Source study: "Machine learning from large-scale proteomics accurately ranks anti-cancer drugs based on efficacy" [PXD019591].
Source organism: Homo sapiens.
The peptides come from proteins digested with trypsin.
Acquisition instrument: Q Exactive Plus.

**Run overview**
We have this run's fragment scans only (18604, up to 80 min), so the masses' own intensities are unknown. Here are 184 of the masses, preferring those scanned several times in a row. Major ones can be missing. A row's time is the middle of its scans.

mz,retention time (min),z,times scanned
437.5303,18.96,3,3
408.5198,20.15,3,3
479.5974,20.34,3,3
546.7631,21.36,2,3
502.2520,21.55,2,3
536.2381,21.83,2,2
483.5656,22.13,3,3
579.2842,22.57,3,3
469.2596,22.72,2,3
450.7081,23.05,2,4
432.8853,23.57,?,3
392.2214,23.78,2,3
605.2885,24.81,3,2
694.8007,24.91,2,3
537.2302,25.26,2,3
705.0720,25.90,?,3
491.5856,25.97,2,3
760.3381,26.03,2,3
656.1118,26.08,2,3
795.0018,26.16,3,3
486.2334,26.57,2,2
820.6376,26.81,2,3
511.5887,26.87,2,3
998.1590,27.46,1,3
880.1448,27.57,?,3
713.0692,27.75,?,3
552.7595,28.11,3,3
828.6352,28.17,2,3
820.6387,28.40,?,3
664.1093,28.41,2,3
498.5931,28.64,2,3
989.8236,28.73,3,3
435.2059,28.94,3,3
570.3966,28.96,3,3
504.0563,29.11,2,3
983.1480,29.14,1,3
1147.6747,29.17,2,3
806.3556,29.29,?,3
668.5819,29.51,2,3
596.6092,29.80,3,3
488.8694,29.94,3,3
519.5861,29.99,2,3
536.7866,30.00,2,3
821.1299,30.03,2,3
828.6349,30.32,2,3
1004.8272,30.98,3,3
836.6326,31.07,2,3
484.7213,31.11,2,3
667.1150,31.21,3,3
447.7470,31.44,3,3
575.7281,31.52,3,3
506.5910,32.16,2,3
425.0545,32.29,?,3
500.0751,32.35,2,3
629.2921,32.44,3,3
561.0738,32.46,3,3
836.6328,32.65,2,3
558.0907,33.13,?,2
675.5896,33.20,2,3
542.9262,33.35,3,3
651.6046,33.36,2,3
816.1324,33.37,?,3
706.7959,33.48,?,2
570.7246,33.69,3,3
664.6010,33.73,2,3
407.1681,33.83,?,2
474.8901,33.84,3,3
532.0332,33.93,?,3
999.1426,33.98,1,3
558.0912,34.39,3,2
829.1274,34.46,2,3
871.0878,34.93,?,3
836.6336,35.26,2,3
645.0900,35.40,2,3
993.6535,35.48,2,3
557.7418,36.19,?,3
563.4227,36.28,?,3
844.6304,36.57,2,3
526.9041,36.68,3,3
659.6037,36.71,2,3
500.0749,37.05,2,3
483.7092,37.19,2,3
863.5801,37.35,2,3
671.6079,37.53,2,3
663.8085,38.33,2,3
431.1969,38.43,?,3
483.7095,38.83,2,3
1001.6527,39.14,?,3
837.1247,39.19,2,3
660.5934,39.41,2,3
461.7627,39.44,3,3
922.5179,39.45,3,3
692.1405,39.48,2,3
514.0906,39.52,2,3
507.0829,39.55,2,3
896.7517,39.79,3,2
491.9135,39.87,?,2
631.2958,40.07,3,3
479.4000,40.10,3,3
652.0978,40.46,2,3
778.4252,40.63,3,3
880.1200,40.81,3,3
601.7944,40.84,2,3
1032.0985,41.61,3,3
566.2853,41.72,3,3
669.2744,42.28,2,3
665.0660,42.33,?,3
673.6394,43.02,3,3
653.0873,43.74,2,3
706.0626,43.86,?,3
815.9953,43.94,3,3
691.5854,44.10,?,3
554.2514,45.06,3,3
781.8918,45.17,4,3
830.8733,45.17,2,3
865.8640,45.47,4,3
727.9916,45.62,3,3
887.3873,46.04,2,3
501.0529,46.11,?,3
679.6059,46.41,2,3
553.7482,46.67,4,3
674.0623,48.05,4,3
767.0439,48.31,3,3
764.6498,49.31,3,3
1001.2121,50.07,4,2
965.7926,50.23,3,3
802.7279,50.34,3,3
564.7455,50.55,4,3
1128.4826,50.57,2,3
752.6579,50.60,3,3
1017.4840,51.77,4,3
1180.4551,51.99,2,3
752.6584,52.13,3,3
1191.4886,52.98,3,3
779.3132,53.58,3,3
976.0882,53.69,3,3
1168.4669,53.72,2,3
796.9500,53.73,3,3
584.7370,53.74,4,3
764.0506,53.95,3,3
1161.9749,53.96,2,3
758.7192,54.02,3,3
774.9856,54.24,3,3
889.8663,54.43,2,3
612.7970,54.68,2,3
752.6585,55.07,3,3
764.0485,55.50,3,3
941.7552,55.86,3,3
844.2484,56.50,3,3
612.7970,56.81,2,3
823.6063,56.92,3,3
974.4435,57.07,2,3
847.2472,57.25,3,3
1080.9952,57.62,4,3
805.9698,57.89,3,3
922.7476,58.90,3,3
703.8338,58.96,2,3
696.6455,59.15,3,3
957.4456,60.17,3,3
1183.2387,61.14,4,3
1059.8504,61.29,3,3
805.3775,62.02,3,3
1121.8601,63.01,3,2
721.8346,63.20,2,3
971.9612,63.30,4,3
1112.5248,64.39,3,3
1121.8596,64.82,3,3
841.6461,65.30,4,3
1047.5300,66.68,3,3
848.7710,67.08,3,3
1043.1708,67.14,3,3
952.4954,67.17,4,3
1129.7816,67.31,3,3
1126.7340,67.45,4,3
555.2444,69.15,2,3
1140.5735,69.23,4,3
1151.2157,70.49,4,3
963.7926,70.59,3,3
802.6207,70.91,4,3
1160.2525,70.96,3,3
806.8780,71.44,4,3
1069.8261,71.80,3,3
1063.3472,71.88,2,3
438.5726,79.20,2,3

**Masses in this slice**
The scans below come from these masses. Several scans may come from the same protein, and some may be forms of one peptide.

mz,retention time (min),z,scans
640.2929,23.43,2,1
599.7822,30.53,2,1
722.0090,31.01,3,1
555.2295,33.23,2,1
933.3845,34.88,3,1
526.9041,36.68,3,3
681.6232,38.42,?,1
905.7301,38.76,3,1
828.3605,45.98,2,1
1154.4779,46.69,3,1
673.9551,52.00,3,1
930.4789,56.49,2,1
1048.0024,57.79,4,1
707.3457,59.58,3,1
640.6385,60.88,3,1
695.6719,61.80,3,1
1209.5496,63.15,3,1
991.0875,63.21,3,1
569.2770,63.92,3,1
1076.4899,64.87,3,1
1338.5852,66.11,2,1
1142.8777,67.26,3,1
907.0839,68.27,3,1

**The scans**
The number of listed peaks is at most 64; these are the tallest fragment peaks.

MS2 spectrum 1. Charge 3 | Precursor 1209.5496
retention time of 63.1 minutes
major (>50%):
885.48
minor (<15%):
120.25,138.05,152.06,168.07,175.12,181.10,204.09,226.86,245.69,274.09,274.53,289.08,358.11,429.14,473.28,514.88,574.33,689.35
Sequence: (+42.01)-MDSAGQDINLNS(+79.97)PNKGLLSDSM(+15.99)TDVPVDTGVAAR
Estimated confidence: very low
Other contenders: (+42.01)-MDS(+79.97)AGQDINLNSPNKGLLSDSM(+15.99)TDVPVDTGVAAR, very low; (+42.01)-MDSAGQDINLNSPNKGLLS(+79.97)DSM(+15.99)TDVPVDTGVAAR, very low; (+42.01)-MDSAGQDINLNSPNKGLLSDS(+79.97)M(+15.99)TDVPVDTGVAAR, very low
From: Tumor protein D54 (TPD52L2, O43399), if the peptide is right
Fragment assignments for the leading candidate: 175.12 y1 | 289.08 b2 | 358.11 b3-H2O | 429.14 b4-H2O | 473.28 y5 | 574.33 y6 | 689.35 y7 | 885.48 y9

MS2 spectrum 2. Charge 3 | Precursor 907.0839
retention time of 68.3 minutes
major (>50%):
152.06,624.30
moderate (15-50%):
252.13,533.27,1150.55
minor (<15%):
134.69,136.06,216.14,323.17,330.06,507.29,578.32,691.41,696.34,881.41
Sequence: T(+79.97)PAALAALS(+79.97)LTGSGTPPTAANYPSSSR
Estimated confidence: very low
Other contenders: T(+79.97)PAALAALSLTGSGT(+79.97)PPTAANYPSSSR, very low; T(+79.97)PAALAALSLTGS(+79.97)GTPPTAANYPSSSR, very low; T(+79.97)PAALAALSLT(+79.97)GSGTPPTAANYPSSSR, very low
From: Serine/arginine repetitive matrix protein 2 (SRRM2, Q9UQ35)
Fragment assignments for the leading candidate: 252.13 b3-H3PO4 | 323.17 b4-H3PO4 | 507.29 b6-H3PO4 | 533.27 y5 | 624.30 y12^2 | 691.41 b8-H3PO4 | 696.34 y6 | 881.41 y8 | 1150.55 y11

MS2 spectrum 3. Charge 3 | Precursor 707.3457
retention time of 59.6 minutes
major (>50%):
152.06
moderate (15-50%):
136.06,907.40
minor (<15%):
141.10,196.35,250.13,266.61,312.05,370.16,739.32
Sequence: VTPLPSLAS(+79.97)PAVPAPGYC(+57.02)SR
Estimated confidence: very low
Other contenders: VT(+79.97)PLPSLASPAVPAPGYC(+57.02)SR, very low; VTPLPS(+79.97)LASPAVPAPGYC(+57.02)SR, very low
From: Holliday junction recognition protein (HJURP, Q8NCD3), if the peptide is right
Fragment assignments for the leading candidate: 370.16 y6^2 | 739.32 y6 | 907.40 y8

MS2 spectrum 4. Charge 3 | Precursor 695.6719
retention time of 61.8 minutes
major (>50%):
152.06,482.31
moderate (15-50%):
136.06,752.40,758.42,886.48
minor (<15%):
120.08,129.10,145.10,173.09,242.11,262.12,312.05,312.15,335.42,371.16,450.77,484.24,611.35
Sequence: TAS(+79.97)EINFDKLQFEPPLR
Estimated confidence: high
Other contenders: T(+79.97)ASEINFDKLQFEPPLR, very low
From: Mitogen-activated protein kinase kinase kinase kinase 5 (MAP4K5, Q9Y4K4)
Fragment assignments for the leading candidate: 120.08 F immonium | 145.10 a2 | 173.09 b2 | 242.11 b3-H3PO4 | 262.12 internal NF | 371.16 b4-H3PO4 | 482.31 y4 | 484.24 b5-H3PO4 | 611.35 y5 | 752.40 y12^2 | 758.42 y6 | 886.48 y7

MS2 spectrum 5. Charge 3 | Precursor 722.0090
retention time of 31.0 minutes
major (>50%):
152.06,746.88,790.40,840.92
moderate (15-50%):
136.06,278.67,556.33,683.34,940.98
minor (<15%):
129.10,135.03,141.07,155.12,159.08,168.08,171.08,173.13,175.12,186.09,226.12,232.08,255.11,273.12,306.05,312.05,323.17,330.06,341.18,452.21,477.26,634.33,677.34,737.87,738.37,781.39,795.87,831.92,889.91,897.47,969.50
Sequence: QGSITSPQANEQSVT(+79.97)PQRR
Estimated confidence: moderate
Other contenders: QGSITSPQANEQS(+79.97)VTPQRR, very low
From: Serine/arginine repetitive matrix protein 2 (SRRM2, Q9UQ35)
Fragment assignments for the leading candidate: 168.08 b2-H2O | 175.12 y1 | 186.09 b2 | 226.12 internal PQ | 255.11 b3-H2O | 273.12 b3 | 278.67 y4^2 | 477.26 y8-H3PO4^2 | 556.33 y4 | 634.33 y11-H3PO4^2 | 746.88 y13-H3PO4^2 | 790.40 y14-H3PO4^2 | 795.87 y13^2 | 840.92 y15-H3PO4^2 | 889.91 y15^2 | 897.47 y16-H3PO4^2 | 940.98 y17-H3PO4^2 | 969.50 y18-H3PO4^2

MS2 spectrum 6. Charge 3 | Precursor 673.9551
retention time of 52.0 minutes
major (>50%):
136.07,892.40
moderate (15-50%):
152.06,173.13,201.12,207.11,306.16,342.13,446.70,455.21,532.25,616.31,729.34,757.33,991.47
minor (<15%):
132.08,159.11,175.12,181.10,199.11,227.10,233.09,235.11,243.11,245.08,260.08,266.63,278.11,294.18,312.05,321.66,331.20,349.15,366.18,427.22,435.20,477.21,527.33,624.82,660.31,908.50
Sequence: AYNQPEDLVYS(+79.97)QPEMR
Estimated confidence: very high
From: Tyrosine-protein phosphatase non-receptor type 14 (PTPN14, Q15678)
Fragment assignments: 136.07 Y immonium | 175.12 y1 | 199.11 internal PE-CO | 207.11 a2 | 227.10 internal PE | 235.11 b2 | 243.11 internal NQ | 245.08 internal ED | 266.63 y4^2 | 278.11 internal YN | 306.16 y2 | 321.66 y5-H2O^2 | 342.13 internal PED | 349.15 b3 | 435.20 y3 | 446.70 y7-H3PO4^2 | 455.21 internal PEDL | 477.21 b4 | 532.25 y4 | 660.31 y5 | 729.34 y6-H3PO4 | 892.40 y7-H3PO4 | 991.47 y8-H3PO4

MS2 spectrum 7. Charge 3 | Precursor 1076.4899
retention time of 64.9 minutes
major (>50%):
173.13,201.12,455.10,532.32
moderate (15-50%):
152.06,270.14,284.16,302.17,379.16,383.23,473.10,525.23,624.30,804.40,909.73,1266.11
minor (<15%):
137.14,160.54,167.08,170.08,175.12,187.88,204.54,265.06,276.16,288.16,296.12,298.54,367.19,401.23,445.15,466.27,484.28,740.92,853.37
Sequence: TVSLTPS(+79.97)PTTQVETPDLVDHDNTS(+79.97)PLFR
Estimated confidence: very low
Other contenders: TVSLTPSPTTQVET(+79.97)PDLVDHDNTS(+79.97)PLFR, very low
From: Tyrosine-protein phosphatase non-receptor type 12 (PTPN12, Q05209), if the peptide is right
Fragment assignments for the leading candidate: 173.13 a2 | 175.12 y1 | 201.12 b2 | 265.06 internal PS(+79.97) | 270.14 b3-H2O | 284.16 internal SLT-H2O | 288.16 b3 | 302.17 internal SLT | 383.23 b4-H2O | 401.23 b4 | 532.32 y4 | 804.40 y14-H3PO4^2 | 853.37 y14^2

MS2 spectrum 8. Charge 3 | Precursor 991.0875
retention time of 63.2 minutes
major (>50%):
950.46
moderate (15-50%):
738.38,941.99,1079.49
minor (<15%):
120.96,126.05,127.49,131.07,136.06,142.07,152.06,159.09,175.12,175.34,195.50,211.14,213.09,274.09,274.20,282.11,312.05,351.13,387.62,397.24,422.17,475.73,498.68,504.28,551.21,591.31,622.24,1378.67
Sequence: EHNSMWASLSS(+79.97)PDAEAVEPDFSSIER
Estimated confidence: low
Other contenders: EHNS(+79.97)MWASLSSPDAEAVEPDFSSIER, very low; EHNSMWASLS(+79.97)SPDAEAVEPDFSSIER, very low; EHNSMWAS(+79.97)LSSPDAEAVEPDFSSIER, very low
From: Inverted formin-2 (INF2, Q27J81)
Fragment assignments for the leading candidate: 159.09 W immonium | 175.12 y1 | 213.09 internal PD | 475.73 y8^2 | 504.28 y4 | 591.31 y5 | 738.38 y6 | 950.46 y8 | 1079.49 y9

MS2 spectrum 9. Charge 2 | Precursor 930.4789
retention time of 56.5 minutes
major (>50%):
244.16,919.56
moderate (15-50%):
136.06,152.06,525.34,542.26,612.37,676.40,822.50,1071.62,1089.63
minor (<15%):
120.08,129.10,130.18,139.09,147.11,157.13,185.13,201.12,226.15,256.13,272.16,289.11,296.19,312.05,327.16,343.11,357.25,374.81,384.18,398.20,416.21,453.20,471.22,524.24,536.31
Sequence: ALSSGGSITS(+79.97)PPLSPALPK
Estimated confidence: moderate
Other contenders: ALSSGGSIT(+79.97)SPPLSPALPK, very low
From: GRB10-interacting GYF protein 2 (GIGYF2, Q6Y7W6)
Fragment assignments for the leading candidate: 129.10 y1-H2O | 147.11 y1 | 157.13 a2 | 185.13 b2 | 201.12 internal LS | 226.15 y2-H2O | 244.16 y2 | 256.13 internal SPA | 272.16 b3 | 289.11 internal SSGG | 357.25 y3 | 398.20 b5-H2O | 416.21 b5 | 525.34 y5 | 542.26 b7-H2O | 612.37 y6 | 822.50 y8 | 919.56 y9 | 1089.63 y11-H3PO4

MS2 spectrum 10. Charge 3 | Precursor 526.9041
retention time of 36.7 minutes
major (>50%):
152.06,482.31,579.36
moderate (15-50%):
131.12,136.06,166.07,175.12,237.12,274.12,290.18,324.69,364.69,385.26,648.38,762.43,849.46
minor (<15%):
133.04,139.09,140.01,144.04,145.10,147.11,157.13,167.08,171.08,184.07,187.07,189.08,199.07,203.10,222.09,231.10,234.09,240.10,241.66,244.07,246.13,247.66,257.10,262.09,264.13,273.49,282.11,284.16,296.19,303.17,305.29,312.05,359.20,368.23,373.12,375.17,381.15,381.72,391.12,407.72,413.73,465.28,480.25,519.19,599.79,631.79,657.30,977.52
Sequence: IC(+57.02)TEQSNS(+79.97)PPPIR
Estimated confidence: very high
From: Tyrosine-protein phosphatase non-receptor type 14 (PTPN14, Q15678)
Fragment assignments: 133.04 C(cam) immonium | 175.12 y1 | 203.10 internal TE-CO | 231.10 internal TE | 234.09 internal C(+57.02)T-CO | 241.66 y4^2 | 244.07 internal C(+57.02)T-H2O | 246.13 a2 | 262.09 internal C(+57.02)T | 274.12 b2 | 290.18 y5^2 | 324.69 y6-H3PO4^2 | 368.23 y3-NH3 | 373.12 internal C(+57.02)TE-H2O | 375.17 b3 | 381.72 y7-H3PO4^2 | 385.26 y3 | 391.12 internal C(+57.02)TE | 465.28 y4-NH3 | 482.31 y4 | 519.19 internal C(+57.02)TEQ | 579.36 y5 | 648.38 y6-H3PO4 | 762.43 y7-H3PO4 | 849.46 y8-H3PO4 | 977.52 y9-H3PO4

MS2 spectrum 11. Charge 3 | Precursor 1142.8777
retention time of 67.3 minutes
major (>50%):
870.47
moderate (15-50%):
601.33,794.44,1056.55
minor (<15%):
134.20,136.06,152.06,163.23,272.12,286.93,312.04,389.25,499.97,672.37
Sequence: HNT(+79.97)PSLLEAALTQEASTPDSQVWPTAPDITR
Estimated confidence: very low
Other contenders: HNTPSLLEAALTQEAST(+79.97)PDSQVWPTAPDITR, very low; HNTPS(+79.97)LLEAALTQEASTPDSQVWPTAPDITR, very low; HNTPSLLEAALTQEASTPDS(+79.97)QVWPTAPDITR, very low
From: Enhancer of mRNA-decapping protein 4 (EDC4, Q6P2E9), if the peptide is right
Fragment assignments for the leading candidate: 272.12 internal EAA | 389.25 y3 | 601.33 y5 | 672.37 y6 | 870.47 y8 | 1056.55 y9

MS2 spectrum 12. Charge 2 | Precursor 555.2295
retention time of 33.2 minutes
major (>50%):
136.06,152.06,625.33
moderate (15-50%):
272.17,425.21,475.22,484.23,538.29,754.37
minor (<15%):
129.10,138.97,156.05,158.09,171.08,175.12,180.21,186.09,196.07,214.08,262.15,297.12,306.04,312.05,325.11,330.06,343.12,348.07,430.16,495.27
Sequence: TS(+79.97)SESIYSR
Estimated confidence: moderate
Other contenders: T(+79.97)SSESIYSR, very low; TSS(+79.97)ESIYSR, very low
From: Actin-binding LIM protein 1 (ABLIM1, O14639)
Fragment assignments for the leading candidate: 158.09 y1-NH3 | 171.08 b2-H3PO4 | 175.12 y1 | 262.15 y2 | 425.21 y3 | 538.29 y4 | 625.33 y5 | 754.37 y6

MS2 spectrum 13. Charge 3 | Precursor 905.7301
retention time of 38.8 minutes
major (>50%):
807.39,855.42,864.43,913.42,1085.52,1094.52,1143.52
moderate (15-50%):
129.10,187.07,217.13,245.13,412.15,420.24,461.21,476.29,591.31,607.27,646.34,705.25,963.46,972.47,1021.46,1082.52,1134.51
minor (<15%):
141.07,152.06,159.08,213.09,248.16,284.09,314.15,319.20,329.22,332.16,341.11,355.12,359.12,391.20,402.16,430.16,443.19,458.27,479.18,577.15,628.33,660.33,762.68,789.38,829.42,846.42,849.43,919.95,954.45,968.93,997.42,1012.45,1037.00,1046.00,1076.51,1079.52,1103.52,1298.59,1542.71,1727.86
Sequence: GEGDAPFSEPGTTSTQRPSS(+79.97)PETATK
Estimated confidence: moderate
Other contenders: GEGDAPFSEPGTTSTQRPS(+79.97)SPETATK, very low
From: Serine/arginine repetitive matrix protein 2 (SRRM2, Q9UQ35)
Fragment assignments for the leading candidate: 129.10 y1-H2O | 159.08 a2 | 187.07 b2 | 217.13 internal PF-CO | 245.13 internal PF | 248.16 y2 | 314.15 internal PFS-H2O | 319.20 y3 | 332.16 internal PFS | 341.11 b4-H2O | 359.12 b4 | 402.16 a5 | 412.15 b5-H2O | 420.24 y4 | 430.16 b5 | 461.21 internal PFSE | 628.33 y6-H2O | 646.34 y6 | 864.43 y17-H3PO4^2 | 913.42 y17^2 | 968.93 y18-H2O^2 | 972.47 y19-H3PO4^2 | 997.42 y9 | 1012.45 y19-H2O^2 | 1021.46 y19^2 | 1046.00 y20-H3PO4^2 | 1094.52 y21-H3PO4^2 | 1134.51 y21-H2O^2 | 1143.52 y21^2 | 1727.86 y17-H3PO4

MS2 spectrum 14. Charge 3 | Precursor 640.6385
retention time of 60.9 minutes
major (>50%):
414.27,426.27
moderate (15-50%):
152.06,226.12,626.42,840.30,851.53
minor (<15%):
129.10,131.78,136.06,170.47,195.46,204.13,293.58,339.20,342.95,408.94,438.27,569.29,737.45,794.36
Sequence: ATNES(+79.97)EDEIPQLVPIGK
Estimated confidence: low
Other contenders: AT(+79.97)NESEDEIPQLVPIGK, very low
From: Ribosomal L1 domain-containing protein 1 (RSL1D1, O76021)
Fragment assignments for the leading candidate: 129.10 y1-H2O | 204.13 y2 | 226.12 internal PQ | 339.20 internal IPQ | 414.27 y4 | 426.27 y8^2 | 438.27 internal PQLV | 626.42 y6 | 737.45 y7-NH3 | 851.53 y8

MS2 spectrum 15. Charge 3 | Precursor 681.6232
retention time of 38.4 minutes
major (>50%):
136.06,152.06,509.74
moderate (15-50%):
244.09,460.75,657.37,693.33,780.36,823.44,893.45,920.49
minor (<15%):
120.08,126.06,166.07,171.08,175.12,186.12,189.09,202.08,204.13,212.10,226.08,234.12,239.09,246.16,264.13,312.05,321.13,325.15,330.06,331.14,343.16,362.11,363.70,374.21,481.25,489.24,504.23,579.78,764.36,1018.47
Sequence: ESSNS(+79.97)VSNHQLSGFDQAR
Estimated confidence: low
Other contenders: ESSNSVS(+79.97)NHQLSGFDQAR, very low; ESS(+79.97)NSVSNHQLSGFDQAR, very low
From: HBS1-like protein (HBS1L, Q9Y450)
Fragment assignments for the leading candidate: 120.08 F immonium | 175.12 y1 | 189.09 a2 | 246.16 y2 | 374.21 y3 | 489.24 y4 | 579.78 y10^2 | 693.33 y6 | 764.36 y14-H3PO4^2 | 780.36 y7 | 893.45 y8

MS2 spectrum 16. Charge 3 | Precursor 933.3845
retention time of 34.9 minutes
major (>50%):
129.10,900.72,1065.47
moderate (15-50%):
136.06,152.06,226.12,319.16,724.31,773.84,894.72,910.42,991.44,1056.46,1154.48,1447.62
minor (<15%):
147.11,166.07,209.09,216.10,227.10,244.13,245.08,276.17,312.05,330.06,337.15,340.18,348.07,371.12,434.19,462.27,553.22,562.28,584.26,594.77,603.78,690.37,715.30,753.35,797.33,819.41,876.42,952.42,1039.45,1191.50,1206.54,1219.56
Sequence: none found

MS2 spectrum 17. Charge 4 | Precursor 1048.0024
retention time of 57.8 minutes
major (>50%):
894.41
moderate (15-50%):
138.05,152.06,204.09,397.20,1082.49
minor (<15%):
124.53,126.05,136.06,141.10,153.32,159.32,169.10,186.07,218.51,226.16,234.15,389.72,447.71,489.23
Sequence: EEFIEVFHELC(+57.02)TRPEIY(+79.97)FLLVQFSSN(+0.98)KEFLDTK
Estimated confidence: very low
Other contenders: TELSGYPRKDSLTYWSFEETPQVWSHGPQRPPC(+57.02)PR, very low
From: Inactive phospholipase C-like protein 2 (PLCL2, Q9UPR0), if the peptide is right
Fragment assignments for the leading candidate: 894.41 b7

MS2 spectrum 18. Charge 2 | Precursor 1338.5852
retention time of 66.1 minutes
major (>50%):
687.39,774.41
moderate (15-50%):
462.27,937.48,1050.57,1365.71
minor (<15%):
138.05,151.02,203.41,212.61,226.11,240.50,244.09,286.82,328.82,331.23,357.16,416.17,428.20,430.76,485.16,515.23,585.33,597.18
Sequence: LENEGS(+79.97)DEDIETDVLYSPQMALK
Estimated confidence: high
From: Protein O-GlcNAcase (OGA, O60502)
Fragment assignments: 244.09 internal EN | 331.23 y3 | 357.16 internal PQM | 428.20 internal PQMA | 462.27 y4 | 687.39 y6 | 774.41 y7 | 937.48 y8 | 1050.57 y9 | 1365.71 y12

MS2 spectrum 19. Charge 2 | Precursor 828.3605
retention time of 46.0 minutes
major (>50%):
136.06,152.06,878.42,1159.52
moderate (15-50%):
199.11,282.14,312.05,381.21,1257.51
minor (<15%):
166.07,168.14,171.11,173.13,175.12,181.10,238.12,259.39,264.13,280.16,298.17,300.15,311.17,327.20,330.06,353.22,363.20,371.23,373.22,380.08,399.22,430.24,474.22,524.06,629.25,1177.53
Sequence: TPTVPDS(+79.97)PGYMGPTR
Estimated confidence: very high
From: Protein MTSS 2 (MTSS2, Q765P7)
Fragment assignments: 171.11 a2 | 175.12 y1 | 181.10 b2-H2O | 199.11 b2 | 280.16 internal PTV-H2O | 282.14 b3-H2O | 298.17 internal PTV | 300.15 b3 | 371.23 a4 | 373.22 y3 | 381.21 b4-H2O | 399.22 b4 | 430.24 y4 | 474.22 y9-H3PO4^2 | 629.25 y11^2 | 878.42 y8 | 1159.52 y11-H3PO4 | 1257.51 y11

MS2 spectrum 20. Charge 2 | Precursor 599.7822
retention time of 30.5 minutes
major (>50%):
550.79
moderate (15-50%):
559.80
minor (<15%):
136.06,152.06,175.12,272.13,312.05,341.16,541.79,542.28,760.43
Sequence: RDS(+79.97)GVGASLTR
Estimated confidence: high
From: StAR-related lipid transfer protein 13 (STARD13, Q9Y3M8) (or a close relative)
Fragment assignments: 175.12 y1 | 272.13 b2 | 341.16 b3-H3PO4 | 550.79 p-H3PO4^2 | 760.43 y8

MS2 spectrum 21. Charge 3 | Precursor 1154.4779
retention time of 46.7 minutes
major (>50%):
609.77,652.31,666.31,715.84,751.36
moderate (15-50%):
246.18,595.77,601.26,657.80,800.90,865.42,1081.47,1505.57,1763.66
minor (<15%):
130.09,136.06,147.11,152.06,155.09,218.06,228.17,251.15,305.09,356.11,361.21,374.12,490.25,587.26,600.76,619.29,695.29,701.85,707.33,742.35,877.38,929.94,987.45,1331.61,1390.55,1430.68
Sequence: no peptide assigned

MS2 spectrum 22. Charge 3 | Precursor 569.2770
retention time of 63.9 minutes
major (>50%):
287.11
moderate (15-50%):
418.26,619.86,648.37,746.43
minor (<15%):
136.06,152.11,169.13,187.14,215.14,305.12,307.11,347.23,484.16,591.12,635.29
Sequence: LTGS(+79.97)QLS(+79.97)ITQVASIK
Estimated confidence: moderate
Other contenders: LT(+79.97)GS(+79.97)QLSITQVASIK, very low; LT(+79.97)GSQLS(+79.97)ITQVASIK, very low; LTGSQLS(+79.97)IT(+79.97)QVASIK, very low
From: Ras GTPase-activating protein nGAP (RASAL2, Q9UJF2)
Fragment assignments for the leading candidate: 187.14 a2 | 215.14 b2 | 347.23 y3 | 418.26 y4 | 746.43 y7

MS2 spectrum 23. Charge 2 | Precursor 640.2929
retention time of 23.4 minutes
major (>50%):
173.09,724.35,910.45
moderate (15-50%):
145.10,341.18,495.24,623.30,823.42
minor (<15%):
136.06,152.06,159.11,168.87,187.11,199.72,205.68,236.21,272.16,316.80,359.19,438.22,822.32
Sequence: TAVSVTQGGHS(+79.97)R
Estimated confidence: very high
From: Pre-B-cell leukemia transcription factor 2 (PBX2, P40425)
Fragment assignments: 145.10 a2 | 159.11 internal VS-CO | 173.09 b2 | 187.11 internal VS | 272.16 b3 | 341.18 b4-H2O | 359.19 b4 | 438.22 y4-H3PO4 | 495.24 y5-H3PO4 | 623.30 y6-H3PO4 | 724.35 y7-H3PO4 | 822.32 y7 | 823.42 y8-H3PO4 | 910.45 y9-H3PO4

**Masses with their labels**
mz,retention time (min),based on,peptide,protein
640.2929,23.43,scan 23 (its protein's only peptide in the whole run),TAVSVTQGGHS(+79.97)R,PBX2 (rests on one peptide)
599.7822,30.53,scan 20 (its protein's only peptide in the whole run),RDS(+79.97)GVGASLTR,STARD13 (or a close relative) (rests on one peptide)
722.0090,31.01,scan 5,QGSITSPQANEQSVT(+79.97)PQRR (site uncertain),SRRM2
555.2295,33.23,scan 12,TS(+79.97)SESIYSR (site uncertain),ABLIM1
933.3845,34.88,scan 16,not assigned,-
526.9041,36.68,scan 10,IC(+57.02)TEQSNS(+79.97)PPPIR,PTPN14
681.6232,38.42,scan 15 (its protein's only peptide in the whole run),ESSNS(+79.97)VSNHQLSGFDQAR (site uncertain),HBS1L (rests on one peptide)
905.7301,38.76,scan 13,GEGDAPFSEPGTTSTQRPSS(+79.97)PETATK (site uncertain),SRRM2
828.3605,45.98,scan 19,TPTVPDS(+79.97)PGYMGPTR,MTSS2
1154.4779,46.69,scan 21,not assigned,-
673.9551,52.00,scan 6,AYNQPEDLVYS(+79.97)QPEMR,PTPN14
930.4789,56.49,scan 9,ALSSGGSITS(+79.97)PPLSPALPK (site uncertain),GIGYF2
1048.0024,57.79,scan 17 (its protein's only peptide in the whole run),EEFIEVFHELC(+57.02)TRPEIY(+79.97)FLLVQFSSN(+0.98)KEFLDTK (only a guess),"PLCL2, if the peptide is right (rests on one peptide)"
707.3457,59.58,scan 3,VTPLPSLAS(+79.97)PAVPAPGYC(+57.02)SR (only a guess),"HJURP, if the peptide is right"
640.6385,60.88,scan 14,ATNES(+79.97)EDEIPQLVPIGK (site uncertain),RSL1D1
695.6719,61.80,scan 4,TAS(+79.97)EINFDKLQFEPPLR (site uncertain),MAP4K5
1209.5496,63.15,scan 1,(+42.01)-MDSAGQDINLNS(+79.97)PNKGLLSDSM(+15.99)TDVPVDTGVAAR (only a guess),"TPD52L2, if the peptide is right"
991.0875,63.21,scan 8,EHNSMWASLSS(+79.97)PDAEAVEPDFSSIER (site uncertain),INF2
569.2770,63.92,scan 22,LTGS(+79.97)QLS(+79.97)ITQVASIK (site uncertain),RASAL2
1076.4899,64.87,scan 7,TVSLTPS(+79.97)PTTQVETPDLVDHDNTS(+79.97)PLFR (only a guess),"PTPN12, if the peptide is right"
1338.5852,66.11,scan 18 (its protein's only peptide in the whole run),LENEGS(+79.97)DEDIETDVLYSPQMALK,OGA (rests on one peptide)
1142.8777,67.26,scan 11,HNT(+79.97)PSLLEAALTQEASTPDSQVWPTAPDITR (only a guess),"EDC4, if the peptide is right"
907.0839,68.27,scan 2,T(+79.97)PAALAALS(+79.97)LTGSGTPPTAANYPSSSR (site uncertain),SRRM2

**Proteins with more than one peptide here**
- Scans 2, 5 and 13: 3 peptides of Serine/arginine repetitive matrix protein 2 (SRRM2, Q9UQ35). These scans cover residues 304-329, 852-870 and 2302-2328 of its 2752 residues.
- Scans 6 and 10: 2 peptides of Tyrosine-protein phosphatase non-receptor type 14 (PTPN14, Q15678). These scans cover residues 307-319 and 476-491 of its 1187 residues.